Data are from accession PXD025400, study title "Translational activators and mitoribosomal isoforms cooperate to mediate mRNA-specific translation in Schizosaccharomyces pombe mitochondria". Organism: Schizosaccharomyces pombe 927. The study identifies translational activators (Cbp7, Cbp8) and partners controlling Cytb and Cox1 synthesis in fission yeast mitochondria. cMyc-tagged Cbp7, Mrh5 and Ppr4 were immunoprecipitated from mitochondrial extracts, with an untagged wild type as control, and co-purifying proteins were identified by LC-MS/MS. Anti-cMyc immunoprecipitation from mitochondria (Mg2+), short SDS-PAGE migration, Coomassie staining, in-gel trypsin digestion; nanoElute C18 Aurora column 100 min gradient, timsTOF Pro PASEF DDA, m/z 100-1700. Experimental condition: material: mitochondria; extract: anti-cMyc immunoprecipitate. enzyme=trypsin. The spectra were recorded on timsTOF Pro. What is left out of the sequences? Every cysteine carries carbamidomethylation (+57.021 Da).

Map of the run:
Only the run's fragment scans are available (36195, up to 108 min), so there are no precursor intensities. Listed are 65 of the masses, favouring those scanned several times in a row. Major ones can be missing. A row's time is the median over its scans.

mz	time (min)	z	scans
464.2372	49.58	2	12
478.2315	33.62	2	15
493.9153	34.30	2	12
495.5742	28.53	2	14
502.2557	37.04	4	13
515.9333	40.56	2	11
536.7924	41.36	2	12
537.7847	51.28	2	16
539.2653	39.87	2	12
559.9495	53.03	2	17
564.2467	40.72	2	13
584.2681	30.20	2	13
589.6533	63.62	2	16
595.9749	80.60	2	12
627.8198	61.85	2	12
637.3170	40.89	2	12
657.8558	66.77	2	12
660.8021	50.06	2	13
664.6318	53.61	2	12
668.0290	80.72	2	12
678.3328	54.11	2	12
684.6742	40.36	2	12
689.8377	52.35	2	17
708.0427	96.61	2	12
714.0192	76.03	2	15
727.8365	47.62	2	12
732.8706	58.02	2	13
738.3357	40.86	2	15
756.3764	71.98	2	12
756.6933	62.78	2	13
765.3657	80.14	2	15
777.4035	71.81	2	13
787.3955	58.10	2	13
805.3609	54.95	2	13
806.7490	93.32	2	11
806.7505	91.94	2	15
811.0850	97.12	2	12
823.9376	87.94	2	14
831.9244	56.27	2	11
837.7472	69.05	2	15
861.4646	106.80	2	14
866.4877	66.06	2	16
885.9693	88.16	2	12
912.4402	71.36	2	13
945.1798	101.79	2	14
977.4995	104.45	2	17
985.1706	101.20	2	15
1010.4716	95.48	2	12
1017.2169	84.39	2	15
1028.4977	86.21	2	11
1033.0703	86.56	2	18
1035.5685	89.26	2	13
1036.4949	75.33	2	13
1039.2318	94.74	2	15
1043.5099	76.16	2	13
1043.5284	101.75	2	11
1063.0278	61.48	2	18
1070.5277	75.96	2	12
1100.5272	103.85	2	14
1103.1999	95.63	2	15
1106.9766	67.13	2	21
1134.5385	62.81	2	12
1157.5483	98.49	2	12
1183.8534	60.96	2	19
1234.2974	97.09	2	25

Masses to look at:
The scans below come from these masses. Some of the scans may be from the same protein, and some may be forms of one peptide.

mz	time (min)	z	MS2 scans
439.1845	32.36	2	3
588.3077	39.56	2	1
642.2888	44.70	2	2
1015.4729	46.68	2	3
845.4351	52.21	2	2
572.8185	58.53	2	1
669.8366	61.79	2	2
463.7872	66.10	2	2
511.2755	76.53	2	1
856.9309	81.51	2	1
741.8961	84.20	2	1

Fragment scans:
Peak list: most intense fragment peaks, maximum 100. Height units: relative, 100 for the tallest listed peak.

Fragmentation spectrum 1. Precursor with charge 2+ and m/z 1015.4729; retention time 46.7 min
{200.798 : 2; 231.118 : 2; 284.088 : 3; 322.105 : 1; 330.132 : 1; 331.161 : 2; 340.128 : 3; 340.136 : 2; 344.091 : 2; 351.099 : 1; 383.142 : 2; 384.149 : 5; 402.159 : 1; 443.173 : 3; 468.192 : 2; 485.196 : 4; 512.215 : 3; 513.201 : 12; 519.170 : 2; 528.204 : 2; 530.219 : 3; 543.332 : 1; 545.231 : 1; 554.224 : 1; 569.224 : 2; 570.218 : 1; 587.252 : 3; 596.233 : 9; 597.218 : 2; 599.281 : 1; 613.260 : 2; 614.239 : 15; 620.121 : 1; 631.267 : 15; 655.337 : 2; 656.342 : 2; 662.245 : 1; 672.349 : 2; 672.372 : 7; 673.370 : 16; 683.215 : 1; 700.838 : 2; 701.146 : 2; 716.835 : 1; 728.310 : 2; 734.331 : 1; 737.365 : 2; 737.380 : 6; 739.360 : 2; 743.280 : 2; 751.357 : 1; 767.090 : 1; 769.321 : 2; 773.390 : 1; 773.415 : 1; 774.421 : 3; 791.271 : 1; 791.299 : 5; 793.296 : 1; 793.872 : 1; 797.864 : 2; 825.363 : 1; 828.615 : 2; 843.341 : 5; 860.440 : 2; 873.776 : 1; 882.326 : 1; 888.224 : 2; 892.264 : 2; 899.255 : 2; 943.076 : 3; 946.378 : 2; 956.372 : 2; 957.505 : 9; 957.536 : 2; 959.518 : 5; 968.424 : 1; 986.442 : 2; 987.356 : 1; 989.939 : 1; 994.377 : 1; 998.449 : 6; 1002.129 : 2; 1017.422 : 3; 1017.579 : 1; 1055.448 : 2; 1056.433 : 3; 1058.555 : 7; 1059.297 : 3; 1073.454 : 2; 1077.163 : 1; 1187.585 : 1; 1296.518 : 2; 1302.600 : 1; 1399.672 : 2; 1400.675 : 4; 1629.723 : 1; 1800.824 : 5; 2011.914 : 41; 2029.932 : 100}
Top hit: QTGNETPDETPSTPLSNNK
Confidence: confident, 99%
Peaks accounted for: 384.149 is b4-NH3+, 402.159 is int(TGNE), 443.173 is int(ETPD), 512.215 is b5-H2O+, 513.201 is b5-NH3+, 530.219 is b5+, 613.260 is b6-H2O+, 614.239 is b6-NH3+, 631.267 is b6+, 655.337 is y6-NH3+, 672.372 is y6+, 728.310 is b7+, 773.415 is y7+, 843.341 is b8+, 860.440 is y8+, 957.505 is y9+, 1055.448 is b10-H2O+, 1058.555 is y10+, 1073.454 is b10+, 1187.585 is y11+, 1302.600 is y12+, 1399.672 is y13+, 1800.824 is y17+, 2029.932 is parent+

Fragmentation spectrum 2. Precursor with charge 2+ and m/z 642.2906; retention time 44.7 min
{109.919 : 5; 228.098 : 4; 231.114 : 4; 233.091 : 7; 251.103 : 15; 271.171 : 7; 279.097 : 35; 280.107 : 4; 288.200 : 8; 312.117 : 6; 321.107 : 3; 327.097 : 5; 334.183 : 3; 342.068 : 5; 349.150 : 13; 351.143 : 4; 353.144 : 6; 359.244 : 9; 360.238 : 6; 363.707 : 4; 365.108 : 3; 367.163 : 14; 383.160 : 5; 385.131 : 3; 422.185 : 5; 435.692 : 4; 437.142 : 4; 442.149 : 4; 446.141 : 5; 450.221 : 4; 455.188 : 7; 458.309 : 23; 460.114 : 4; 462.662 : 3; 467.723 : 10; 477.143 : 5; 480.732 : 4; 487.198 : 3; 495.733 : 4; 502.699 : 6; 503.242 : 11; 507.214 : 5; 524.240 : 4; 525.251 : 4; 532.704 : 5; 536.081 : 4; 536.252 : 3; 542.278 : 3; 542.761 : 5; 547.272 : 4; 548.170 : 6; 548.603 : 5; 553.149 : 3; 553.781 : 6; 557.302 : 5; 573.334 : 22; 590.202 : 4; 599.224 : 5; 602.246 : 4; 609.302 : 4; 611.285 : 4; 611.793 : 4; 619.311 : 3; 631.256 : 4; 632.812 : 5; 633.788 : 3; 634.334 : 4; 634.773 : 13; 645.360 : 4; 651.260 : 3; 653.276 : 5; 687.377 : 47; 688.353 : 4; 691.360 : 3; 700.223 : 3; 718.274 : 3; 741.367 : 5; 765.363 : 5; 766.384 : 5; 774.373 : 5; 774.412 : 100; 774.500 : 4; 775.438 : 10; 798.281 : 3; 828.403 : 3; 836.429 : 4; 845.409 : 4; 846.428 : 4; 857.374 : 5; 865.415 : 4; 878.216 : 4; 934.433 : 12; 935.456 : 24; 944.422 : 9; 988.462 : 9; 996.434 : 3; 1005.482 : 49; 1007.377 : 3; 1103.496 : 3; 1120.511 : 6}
Top hit: YDACSNDVALR
Confidence: confident, 99%
Peaks accounted for: 251.103 is a2+, 279.097 is b2+, 288.200 is y2+, 359.244 is y3+, 458.309 is y4+, 467.723 is y8++, 503.242 is y9++, 573.334 is y5+, 687.377 is y6+, 774.412 is y7+, 934.433 is y8+, 988.462 is y9-NH3+, 1005.482 is y9+, 1103.496 is y10-NH3+, 1120.511 is y10+

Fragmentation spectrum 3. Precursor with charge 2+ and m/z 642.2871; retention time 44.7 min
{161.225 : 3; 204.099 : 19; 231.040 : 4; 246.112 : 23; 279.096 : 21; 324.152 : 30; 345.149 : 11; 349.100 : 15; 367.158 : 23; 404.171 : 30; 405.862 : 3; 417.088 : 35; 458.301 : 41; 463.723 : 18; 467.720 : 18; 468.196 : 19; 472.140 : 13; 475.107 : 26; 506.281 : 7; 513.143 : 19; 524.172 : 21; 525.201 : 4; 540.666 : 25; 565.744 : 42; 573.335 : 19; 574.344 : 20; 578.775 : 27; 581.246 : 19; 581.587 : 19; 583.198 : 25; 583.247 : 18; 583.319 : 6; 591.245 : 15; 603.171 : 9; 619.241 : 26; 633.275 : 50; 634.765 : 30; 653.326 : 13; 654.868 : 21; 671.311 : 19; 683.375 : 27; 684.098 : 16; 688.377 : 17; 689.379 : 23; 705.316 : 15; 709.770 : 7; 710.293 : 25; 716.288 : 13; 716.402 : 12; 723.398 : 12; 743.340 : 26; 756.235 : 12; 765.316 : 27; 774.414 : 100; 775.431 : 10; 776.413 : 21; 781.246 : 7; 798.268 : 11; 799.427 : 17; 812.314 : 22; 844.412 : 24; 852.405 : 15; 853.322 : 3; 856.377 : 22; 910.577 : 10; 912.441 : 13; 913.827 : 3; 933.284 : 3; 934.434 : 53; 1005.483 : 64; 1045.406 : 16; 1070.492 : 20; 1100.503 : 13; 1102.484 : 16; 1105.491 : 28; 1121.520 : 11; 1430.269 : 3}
Same precursor as scan 2 and at about the same time. Shared peaks include that scan's b2+, y4+, y5+, y7+, y8+, y8++ and y9+.
Top hit: YDACSNDVALR
Confidence: confident, 99%
Peaks accounted for: 279.096 is b2+, 458.301 is y4+, 467.720 is y8++, 573.335 is y5+, 633.275 is parent-H2O++, 774.414 is y7+, 934.434 is y8+, 1005.483 is y9+, 1102.484 is y10-H2O+

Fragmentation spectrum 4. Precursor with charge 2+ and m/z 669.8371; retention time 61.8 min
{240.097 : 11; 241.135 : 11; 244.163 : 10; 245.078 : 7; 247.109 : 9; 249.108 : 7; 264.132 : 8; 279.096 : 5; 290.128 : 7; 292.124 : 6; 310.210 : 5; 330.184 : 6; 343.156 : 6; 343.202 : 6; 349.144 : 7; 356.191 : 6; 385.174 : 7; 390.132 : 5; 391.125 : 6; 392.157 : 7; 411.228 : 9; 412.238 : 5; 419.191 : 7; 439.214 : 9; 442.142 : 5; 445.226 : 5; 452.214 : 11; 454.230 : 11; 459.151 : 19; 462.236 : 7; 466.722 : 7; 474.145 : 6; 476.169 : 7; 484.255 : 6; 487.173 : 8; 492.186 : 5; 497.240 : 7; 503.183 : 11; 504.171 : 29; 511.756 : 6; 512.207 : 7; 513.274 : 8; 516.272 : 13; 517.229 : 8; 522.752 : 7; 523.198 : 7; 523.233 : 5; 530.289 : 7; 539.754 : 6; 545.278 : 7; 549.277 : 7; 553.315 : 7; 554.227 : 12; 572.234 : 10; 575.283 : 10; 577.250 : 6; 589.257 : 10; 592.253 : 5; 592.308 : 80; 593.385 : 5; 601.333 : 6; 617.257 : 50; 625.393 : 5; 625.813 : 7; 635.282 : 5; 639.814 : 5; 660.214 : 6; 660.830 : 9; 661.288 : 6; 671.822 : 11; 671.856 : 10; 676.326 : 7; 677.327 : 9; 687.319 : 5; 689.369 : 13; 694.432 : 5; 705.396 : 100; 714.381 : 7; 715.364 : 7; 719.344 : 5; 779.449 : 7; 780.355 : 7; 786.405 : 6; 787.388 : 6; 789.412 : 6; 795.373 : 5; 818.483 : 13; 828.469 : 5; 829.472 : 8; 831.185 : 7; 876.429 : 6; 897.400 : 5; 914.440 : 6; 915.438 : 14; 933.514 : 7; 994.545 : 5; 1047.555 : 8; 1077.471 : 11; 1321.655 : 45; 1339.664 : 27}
Top hit: QYDNILGQYPK
Confidence: confident, 99%
Peaks accounted for: 244.163 is y2+, 264.132 is a2+, 292.124 is b2+, 390.132 is b3-NH3+, 462.236 is int(LGQY), 503.183 is b4-H2O+, 504.171 is b4-NH3+, 575.283 is y5-NH3+, 592.308 is y5+, 617.257 is b5-NH3+, 660.830 is parent-H2O++, 705.396 is y6+, 818.483 is y7+, 914.440 is b8-H2O+, 915.438 is b8-NH3+, 1047.555 is y9+

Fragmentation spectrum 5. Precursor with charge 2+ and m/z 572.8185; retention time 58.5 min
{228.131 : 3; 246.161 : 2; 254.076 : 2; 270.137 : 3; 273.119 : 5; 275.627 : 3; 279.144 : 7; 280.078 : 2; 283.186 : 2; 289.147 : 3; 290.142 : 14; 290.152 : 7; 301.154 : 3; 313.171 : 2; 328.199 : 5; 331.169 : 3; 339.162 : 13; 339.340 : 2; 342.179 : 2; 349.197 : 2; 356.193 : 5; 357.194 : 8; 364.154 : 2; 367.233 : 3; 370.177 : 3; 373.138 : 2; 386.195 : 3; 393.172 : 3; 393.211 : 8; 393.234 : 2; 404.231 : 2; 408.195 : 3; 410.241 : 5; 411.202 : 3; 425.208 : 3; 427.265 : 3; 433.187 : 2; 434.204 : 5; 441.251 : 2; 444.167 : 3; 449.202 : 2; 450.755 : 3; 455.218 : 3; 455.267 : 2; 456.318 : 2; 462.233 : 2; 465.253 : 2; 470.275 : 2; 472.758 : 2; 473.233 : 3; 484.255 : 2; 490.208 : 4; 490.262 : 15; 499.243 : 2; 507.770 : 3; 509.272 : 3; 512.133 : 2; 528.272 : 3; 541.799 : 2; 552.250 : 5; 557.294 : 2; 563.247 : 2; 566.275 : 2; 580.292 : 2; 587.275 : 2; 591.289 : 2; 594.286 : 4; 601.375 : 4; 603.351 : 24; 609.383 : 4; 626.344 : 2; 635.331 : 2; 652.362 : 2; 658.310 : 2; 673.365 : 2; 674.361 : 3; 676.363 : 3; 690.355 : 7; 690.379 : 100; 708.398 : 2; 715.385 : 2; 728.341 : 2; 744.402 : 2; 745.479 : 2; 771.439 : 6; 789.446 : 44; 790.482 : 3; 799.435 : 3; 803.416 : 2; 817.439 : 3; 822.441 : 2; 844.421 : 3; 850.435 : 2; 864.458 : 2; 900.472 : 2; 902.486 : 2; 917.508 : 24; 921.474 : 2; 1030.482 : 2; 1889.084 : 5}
Top hit: LNQVSLSIDR
Confidence: confident, 99%
Peaks accounted for: 228.131 is b2+, 273.119 is y2-NH3+, 290.142 is y2+, 328.199 is a3+, 339.162 is b3-NH3+, 342.179 is int(NQV), 356.193 is b3+, 427.265 is a4+, 455.267 is b4+, 473.233 is y4-NH3+, 490.262 is y4+, 507.770 is y9-NH3++, 603.351 is y5+, 673.365 is y6-NH3+, 690.379 is y6+, 771.439 is y7-H2O+, 789.446 is y7+, 900.472 is y8-NH3+, 917.508 is y8+

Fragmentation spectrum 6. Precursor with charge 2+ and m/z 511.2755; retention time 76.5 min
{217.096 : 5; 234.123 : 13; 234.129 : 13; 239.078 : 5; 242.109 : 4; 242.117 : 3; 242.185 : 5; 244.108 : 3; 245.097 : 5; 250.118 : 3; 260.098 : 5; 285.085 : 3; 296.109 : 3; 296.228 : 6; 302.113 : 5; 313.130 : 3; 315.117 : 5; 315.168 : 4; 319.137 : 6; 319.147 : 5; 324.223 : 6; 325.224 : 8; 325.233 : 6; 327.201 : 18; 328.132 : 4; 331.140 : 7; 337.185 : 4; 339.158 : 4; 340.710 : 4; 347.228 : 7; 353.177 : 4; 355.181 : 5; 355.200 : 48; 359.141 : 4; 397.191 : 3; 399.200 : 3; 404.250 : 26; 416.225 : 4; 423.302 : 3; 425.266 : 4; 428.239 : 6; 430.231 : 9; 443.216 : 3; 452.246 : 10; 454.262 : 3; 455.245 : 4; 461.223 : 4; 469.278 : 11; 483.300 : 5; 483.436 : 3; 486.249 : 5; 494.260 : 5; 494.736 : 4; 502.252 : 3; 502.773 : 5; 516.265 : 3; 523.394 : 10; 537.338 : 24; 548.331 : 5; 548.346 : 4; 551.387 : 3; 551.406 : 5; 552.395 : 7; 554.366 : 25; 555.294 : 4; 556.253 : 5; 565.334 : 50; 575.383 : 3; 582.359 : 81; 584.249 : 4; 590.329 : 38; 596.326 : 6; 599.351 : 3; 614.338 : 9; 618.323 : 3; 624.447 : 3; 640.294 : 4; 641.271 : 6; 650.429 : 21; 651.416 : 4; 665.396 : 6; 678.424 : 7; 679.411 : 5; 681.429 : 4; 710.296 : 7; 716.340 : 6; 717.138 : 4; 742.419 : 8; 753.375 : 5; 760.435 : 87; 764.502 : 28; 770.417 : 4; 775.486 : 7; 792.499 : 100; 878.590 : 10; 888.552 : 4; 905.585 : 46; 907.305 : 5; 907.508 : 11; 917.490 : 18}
Top hit: NFGLWGSLK
Confidence: confident, 99%
Peaks accounted for: 234.123 is a2+, 242.185 is y2-H2O+, 244.108 is b2-H2O+, 302.113 is b3-NH3+, 313.130 is int(WGS-H2O), 319.137 is b3+, 331.140 is int(WGS), 347.228 is y3+, 404.250 is y4+, 590.329 is y5+, 742.419 is y7-H2O+, 760.435 is y7+, 907.508 is y8+
Probably mixed in: KVPSGIPLIP [z=2] - 325.224 is b3+, 469.278 is b5+, 582.359 is b6+, 679.411 is b7+, 792.499 is b8+, 905.585 is b9+

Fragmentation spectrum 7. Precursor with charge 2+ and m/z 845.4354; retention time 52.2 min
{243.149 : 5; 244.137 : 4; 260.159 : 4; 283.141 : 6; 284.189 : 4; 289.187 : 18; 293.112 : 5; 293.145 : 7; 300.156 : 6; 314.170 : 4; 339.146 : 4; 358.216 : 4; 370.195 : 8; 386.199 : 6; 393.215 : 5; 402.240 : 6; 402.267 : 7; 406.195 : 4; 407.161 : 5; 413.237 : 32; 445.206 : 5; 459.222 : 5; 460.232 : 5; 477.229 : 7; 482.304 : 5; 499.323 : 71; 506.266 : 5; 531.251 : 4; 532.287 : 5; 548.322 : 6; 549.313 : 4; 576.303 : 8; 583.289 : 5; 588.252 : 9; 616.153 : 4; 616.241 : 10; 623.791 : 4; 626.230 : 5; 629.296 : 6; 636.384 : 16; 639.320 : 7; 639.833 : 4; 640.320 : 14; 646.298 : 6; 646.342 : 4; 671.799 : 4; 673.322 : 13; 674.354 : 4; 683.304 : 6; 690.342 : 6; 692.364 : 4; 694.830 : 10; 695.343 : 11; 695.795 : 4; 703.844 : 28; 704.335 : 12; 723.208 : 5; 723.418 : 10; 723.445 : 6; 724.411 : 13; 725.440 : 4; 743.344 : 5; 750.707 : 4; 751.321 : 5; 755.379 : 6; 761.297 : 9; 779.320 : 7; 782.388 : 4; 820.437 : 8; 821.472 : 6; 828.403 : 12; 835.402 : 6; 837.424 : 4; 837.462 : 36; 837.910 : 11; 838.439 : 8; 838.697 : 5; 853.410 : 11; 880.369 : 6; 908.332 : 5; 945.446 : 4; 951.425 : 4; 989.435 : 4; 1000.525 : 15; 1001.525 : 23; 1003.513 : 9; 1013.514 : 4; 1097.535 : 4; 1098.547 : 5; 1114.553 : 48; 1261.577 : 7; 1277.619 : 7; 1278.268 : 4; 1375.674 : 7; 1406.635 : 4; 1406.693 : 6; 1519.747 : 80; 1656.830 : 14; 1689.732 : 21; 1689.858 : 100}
Top hit: AVIEYNYNSHPIAAK
Confidence: confident, 99%
Peaks accounted for: 289.187 is y3+, 293.112 is int(EY), 402.267 is y4+, 406.195 is int(IEY), 413.237 is b4+, 482.304 is y5-NH3+, 499.323 is y5+, 576.303 is b5+, 636.384 is y6+, 639.320 is y11++, 673.322 is b6-NH3+, 690.342 is b6+, 694.830 is y12-H2O++, 703.844 is y12++, 723.418 is y7+, 820.437 is y8-NH3+, 835.402 is b7-H2O+, 837.462 is y8+, 853.410 is b7+, 1000.525 is y9+, 1097.535 is y10-NH3+, 1098.547 is y10-NH3+ 13C, 1114.553 is y10+, 1277.619 is y11+, 1406.693 is y12+, 1519.747 is y13+, 1689.858 is parent+

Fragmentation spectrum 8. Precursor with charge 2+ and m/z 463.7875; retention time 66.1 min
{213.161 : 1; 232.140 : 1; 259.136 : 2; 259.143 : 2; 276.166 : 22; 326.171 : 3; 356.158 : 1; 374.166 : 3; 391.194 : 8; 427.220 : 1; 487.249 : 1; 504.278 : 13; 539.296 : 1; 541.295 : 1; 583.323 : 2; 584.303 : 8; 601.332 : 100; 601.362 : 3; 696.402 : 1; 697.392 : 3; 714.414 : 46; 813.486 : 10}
Top hit: LVLPIDTR
Confidence: confident, 99%
Peaks accounted for: 213.161 is b2+, 259.143 is y2-NH3+, 276.166 is y2+, 326.171 is int(PID), 374.166 is y3-NH3+, 391.194 is y3+, 427.220 is int(PIDT), 487.249 is y4-NH3+, 504.278 is y4+, 583.323 is y5-H2O+, 584.303 is y5-NH3+, 601.332 is y5+, 696.402 is y6-H2O+, 697.392 is y6-NH3+, 714.414 is y6+, 813.486 is y7+

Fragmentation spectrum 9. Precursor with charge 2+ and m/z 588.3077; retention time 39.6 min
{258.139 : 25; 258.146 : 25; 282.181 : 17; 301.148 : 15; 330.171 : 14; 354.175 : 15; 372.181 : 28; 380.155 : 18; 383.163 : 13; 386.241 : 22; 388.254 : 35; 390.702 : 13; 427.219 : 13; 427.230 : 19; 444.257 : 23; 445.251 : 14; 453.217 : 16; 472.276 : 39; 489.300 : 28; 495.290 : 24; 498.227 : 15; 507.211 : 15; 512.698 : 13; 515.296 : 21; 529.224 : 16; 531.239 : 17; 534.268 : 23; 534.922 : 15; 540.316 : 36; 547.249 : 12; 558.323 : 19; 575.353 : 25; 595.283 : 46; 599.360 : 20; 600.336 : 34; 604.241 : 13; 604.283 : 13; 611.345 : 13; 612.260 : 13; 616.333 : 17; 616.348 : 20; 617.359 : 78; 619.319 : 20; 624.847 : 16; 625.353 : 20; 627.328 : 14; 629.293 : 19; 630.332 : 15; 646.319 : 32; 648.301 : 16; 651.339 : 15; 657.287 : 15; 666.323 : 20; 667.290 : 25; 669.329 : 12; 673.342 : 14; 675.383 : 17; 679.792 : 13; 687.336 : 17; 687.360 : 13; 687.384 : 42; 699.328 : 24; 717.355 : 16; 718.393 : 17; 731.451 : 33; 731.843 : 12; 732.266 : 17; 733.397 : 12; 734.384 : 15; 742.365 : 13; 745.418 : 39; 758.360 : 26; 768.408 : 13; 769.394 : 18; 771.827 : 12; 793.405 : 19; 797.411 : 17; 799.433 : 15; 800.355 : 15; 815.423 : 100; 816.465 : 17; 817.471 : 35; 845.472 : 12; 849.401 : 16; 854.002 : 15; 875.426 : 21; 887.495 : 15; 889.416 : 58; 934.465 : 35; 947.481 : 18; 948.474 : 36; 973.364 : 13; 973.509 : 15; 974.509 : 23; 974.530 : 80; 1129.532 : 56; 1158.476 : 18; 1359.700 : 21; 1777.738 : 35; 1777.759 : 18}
Top hit: no confident match

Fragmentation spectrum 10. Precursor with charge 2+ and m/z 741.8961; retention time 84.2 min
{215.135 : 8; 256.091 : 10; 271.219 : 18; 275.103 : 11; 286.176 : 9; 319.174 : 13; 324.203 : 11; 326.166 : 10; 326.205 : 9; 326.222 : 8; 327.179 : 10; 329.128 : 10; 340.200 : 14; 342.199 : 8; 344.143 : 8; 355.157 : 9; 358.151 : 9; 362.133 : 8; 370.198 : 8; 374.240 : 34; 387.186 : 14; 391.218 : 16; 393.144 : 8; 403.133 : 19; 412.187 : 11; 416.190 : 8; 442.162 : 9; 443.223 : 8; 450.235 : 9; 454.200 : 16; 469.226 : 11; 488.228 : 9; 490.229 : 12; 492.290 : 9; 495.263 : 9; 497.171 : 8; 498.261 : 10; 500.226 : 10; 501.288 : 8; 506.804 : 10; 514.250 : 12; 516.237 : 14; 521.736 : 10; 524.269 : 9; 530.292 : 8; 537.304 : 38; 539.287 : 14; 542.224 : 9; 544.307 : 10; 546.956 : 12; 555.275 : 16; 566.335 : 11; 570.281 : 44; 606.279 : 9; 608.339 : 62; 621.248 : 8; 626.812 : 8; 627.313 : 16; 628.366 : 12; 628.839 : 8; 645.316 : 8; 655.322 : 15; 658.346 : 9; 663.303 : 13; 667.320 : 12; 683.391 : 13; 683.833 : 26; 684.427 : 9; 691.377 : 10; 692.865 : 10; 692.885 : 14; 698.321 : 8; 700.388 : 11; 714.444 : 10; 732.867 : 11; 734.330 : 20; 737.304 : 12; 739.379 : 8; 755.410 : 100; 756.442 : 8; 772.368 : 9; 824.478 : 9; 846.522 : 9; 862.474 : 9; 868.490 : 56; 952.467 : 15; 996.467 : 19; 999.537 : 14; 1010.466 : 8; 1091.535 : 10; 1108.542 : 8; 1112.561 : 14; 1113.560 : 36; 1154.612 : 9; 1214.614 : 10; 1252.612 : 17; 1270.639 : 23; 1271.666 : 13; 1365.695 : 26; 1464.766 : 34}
Top hit: VLGTDELFAYVQK
Confidence: confident, 99%
Peaks accounted for: 374.240 is y3+, 387.186 is int(LGTD), 495.263 is int(LFAY), 537.304 is y4+, 608.339 is y5+, 626.812 is y11-H2O++, 627.313 is y11-NH3++, 755.410 is y6+, 868.490 is y7+, 1091.535 is b10-H2O+, 1112.561 is y9+, 1252.612 is y11-H2O+, 1270.639 is y11+, 1365.695 is y12-H2O+

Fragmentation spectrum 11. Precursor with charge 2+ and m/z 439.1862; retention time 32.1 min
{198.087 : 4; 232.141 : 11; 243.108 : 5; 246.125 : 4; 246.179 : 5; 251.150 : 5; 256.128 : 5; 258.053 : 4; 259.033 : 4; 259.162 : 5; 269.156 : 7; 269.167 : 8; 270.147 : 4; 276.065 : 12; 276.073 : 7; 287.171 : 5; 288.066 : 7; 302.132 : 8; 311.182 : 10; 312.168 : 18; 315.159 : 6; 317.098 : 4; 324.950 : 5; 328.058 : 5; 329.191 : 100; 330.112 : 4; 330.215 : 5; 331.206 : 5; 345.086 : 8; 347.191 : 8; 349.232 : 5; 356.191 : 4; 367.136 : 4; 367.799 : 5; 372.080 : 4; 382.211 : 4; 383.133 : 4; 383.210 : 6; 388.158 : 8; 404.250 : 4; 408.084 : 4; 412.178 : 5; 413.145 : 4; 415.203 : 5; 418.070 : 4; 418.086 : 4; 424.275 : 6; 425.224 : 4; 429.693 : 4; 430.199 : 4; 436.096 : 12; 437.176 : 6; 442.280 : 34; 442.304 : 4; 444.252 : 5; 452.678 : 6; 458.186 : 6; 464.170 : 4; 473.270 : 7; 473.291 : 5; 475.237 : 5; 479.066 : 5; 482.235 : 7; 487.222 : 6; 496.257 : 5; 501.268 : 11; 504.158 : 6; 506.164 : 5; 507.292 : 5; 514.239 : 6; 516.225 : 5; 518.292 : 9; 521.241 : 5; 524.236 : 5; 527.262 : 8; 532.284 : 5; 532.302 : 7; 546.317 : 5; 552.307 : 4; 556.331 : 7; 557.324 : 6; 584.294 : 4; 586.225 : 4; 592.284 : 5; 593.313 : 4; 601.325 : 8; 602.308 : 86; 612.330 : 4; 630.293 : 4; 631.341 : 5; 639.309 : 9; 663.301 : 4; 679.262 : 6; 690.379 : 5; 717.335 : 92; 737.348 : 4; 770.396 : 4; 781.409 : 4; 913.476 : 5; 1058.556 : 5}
Top hit: CDCIPGR
Confidence: confident, 99%
Peaks accounted for: 232.141 is y2+, 258.053 is b2-H2O+, 276.065 is b2+, 311.182 is y3-H2O+, 312.168 is y3-NH3+, 329.191 is y3+, 418.086 is b3-H2O+, 436.096 is b3+, 442.280 is y4+, 602.308 is y5+, 717.335 is y6+

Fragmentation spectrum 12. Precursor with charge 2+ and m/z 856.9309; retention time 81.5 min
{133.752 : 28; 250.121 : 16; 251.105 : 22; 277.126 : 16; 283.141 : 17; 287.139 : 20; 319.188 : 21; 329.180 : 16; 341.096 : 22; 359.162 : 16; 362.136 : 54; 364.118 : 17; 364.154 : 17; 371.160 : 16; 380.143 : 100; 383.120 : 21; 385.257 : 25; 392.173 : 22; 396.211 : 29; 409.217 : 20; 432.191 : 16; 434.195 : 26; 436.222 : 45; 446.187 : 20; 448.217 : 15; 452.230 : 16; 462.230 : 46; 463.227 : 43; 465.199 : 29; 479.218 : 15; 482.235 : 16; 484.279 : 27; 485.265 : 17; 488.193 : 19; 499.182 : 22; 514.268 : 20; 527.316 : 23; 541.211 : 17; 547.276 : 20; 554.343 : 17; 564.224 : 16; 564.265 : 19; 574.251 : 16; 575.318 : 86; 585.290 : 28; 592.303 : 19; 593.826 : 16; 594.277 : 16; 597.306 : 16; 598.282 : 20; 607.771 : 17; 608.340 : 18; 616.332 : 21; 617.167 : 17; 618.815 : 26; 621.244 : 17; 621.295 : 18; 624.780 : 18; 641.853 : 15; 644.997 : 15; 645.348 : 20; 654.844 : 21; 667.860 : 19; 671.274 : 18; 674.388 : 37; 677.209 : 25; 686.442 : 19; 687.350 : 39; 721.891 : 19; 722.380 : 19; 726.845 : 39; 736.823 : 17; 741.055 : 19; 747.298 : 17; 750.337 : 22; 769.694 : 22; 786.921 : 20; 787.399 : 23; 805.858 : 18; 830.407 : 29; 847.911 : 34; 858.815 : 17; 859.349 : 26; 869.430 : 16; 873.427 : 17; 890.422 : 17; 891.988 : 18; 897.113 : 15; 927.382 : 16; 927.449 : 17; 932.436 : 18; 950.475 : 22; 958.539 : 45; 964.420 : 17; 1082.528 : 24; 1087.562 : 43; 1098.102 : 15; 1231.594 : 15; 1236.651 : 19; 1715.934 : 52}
Top hit: YSEVFEGLNVLNNSK
Confidence: confident, 99%
Peaks accounted for: 251.105 is b2+, 362.136 is b3-H2O+, 380.143 is b3+, 462.230 is y4+, 479.218 is b4+, 575.318 is y5+, 674.388 is y6+, 958.539 is y9+

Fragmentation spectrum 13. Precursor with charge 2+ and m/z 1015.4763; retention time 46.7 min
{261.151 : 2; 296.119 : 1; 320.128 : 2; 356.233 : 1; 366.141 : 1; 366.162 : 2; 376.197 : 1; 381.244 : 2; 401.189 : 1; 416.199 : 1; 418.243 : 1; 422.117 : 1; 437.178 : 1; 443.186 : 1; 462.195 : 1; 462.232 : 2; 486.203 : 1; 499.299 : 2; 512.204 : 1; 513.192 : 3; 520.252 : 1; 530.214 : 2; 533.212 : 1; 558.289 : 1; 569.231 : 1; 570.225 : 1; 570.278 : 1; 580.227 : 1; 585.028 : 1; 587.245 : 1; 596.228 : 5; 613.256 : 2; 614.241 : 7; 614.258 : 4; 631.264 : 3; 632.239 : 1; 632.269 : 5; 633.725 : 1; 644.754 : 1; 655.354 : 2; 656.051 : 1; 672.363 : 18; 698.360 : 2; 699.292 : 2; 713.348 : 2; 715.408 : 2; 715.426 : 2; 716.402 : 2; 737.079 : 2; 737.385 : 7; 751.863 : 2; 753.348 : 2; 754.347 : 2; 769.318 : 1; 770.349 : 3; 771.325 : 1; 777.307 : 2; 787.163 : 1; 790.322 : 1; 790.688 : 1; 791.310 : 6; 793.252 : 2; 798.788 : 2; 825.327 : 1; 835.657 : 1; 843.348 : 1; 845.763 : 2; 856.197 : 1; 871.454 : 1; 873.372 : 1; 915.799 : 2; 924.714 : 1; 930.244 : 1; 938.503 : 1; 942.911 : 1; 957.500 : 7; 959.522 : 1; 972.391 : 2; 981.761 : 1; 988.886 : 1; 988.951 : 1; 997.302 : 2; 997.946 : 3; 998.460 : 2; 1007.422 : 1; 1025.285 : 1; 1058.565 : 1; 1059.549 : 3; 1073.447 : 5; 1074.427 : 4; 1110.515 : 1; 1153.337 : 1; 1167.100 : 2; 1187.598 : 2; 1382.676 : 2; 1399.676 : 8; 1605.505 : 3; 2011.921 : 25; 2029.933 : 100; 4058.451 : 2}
Same precursor as scan 1 and at about the same time. Recurring here: that scan's b6+, b8+, b10+, y6+, y9+, y10+, y11+ and y13+.
Top hit: QTGNETPDETPSTPLSNNK
Confidence: probable, 90%
Peaks accounted for: 261.151 is y2+, 462.232 is y4+, 512.204 is b5-H2O+, 513.192 is b5-NH3+, 530.214 is b5+, 558.289 is y5-NH3+, 613.256 is b6-H2O+, 614.241 is b6-NH3+, 631.264 is b6+, 655.354 is y6-NH3+, 672.363 is y6+, 825.327 is b8-H2O+, 843.348 is b8+, 942.911 is y18-NH3++, 957.500 is y9+, 972.391 is b9+, 1058.565 is y10+, 1073.447 is b10+, 1187.598 is y11+, 1399.676 is y13+, 2029.933 is parent+

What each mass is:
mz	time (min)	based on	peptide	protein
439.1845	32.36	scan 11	CDCIPGR	cox2
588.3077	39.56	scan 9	no label	-
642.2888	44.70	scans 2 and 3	YDACSNDVALR	mmm1
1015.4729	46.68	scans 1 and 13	QTGNETPDETPSTPLSNNK	mmm1
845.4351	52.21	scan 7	AVIEYNYNSHPIAAK	cox2
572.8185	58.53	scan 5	LNQVSLSIDR	cox2
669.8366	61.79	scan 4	QYDNILGQYPK	cka1
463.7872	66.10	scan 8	LVLPIDTR	cox2
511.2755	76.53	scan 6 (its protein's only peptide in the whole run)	NFGLWGSLK	tim21 (rests on one peptide)
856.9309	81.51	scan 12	YSEVFEGLNVLNNSK	cka1
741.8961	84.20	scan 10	VLGTDELFAYVQK	cka1

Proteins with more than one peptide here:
- Scans 1, 2, 3 and 13: 2 peptides of Maintenance of mitochondrial morphology protein 1 (mmm1, O74368). These scans cover residues 47-65 and 110-120 of its 313 residues.
- Scans 4, 10 and 12: 3 peptides of Casein kinase II subunit alpha (cka1, P40231). These scans cover residues 54-68, 252-264 and 272-282 of its 332 residues.
- Scans 5, 7, 8 and 11: 4 peptides of Cytochrome c oxidase subunit 2 (cox2, P21534). These scans cover residues 55-69, 163-170 and 193-209 of its 248 residues.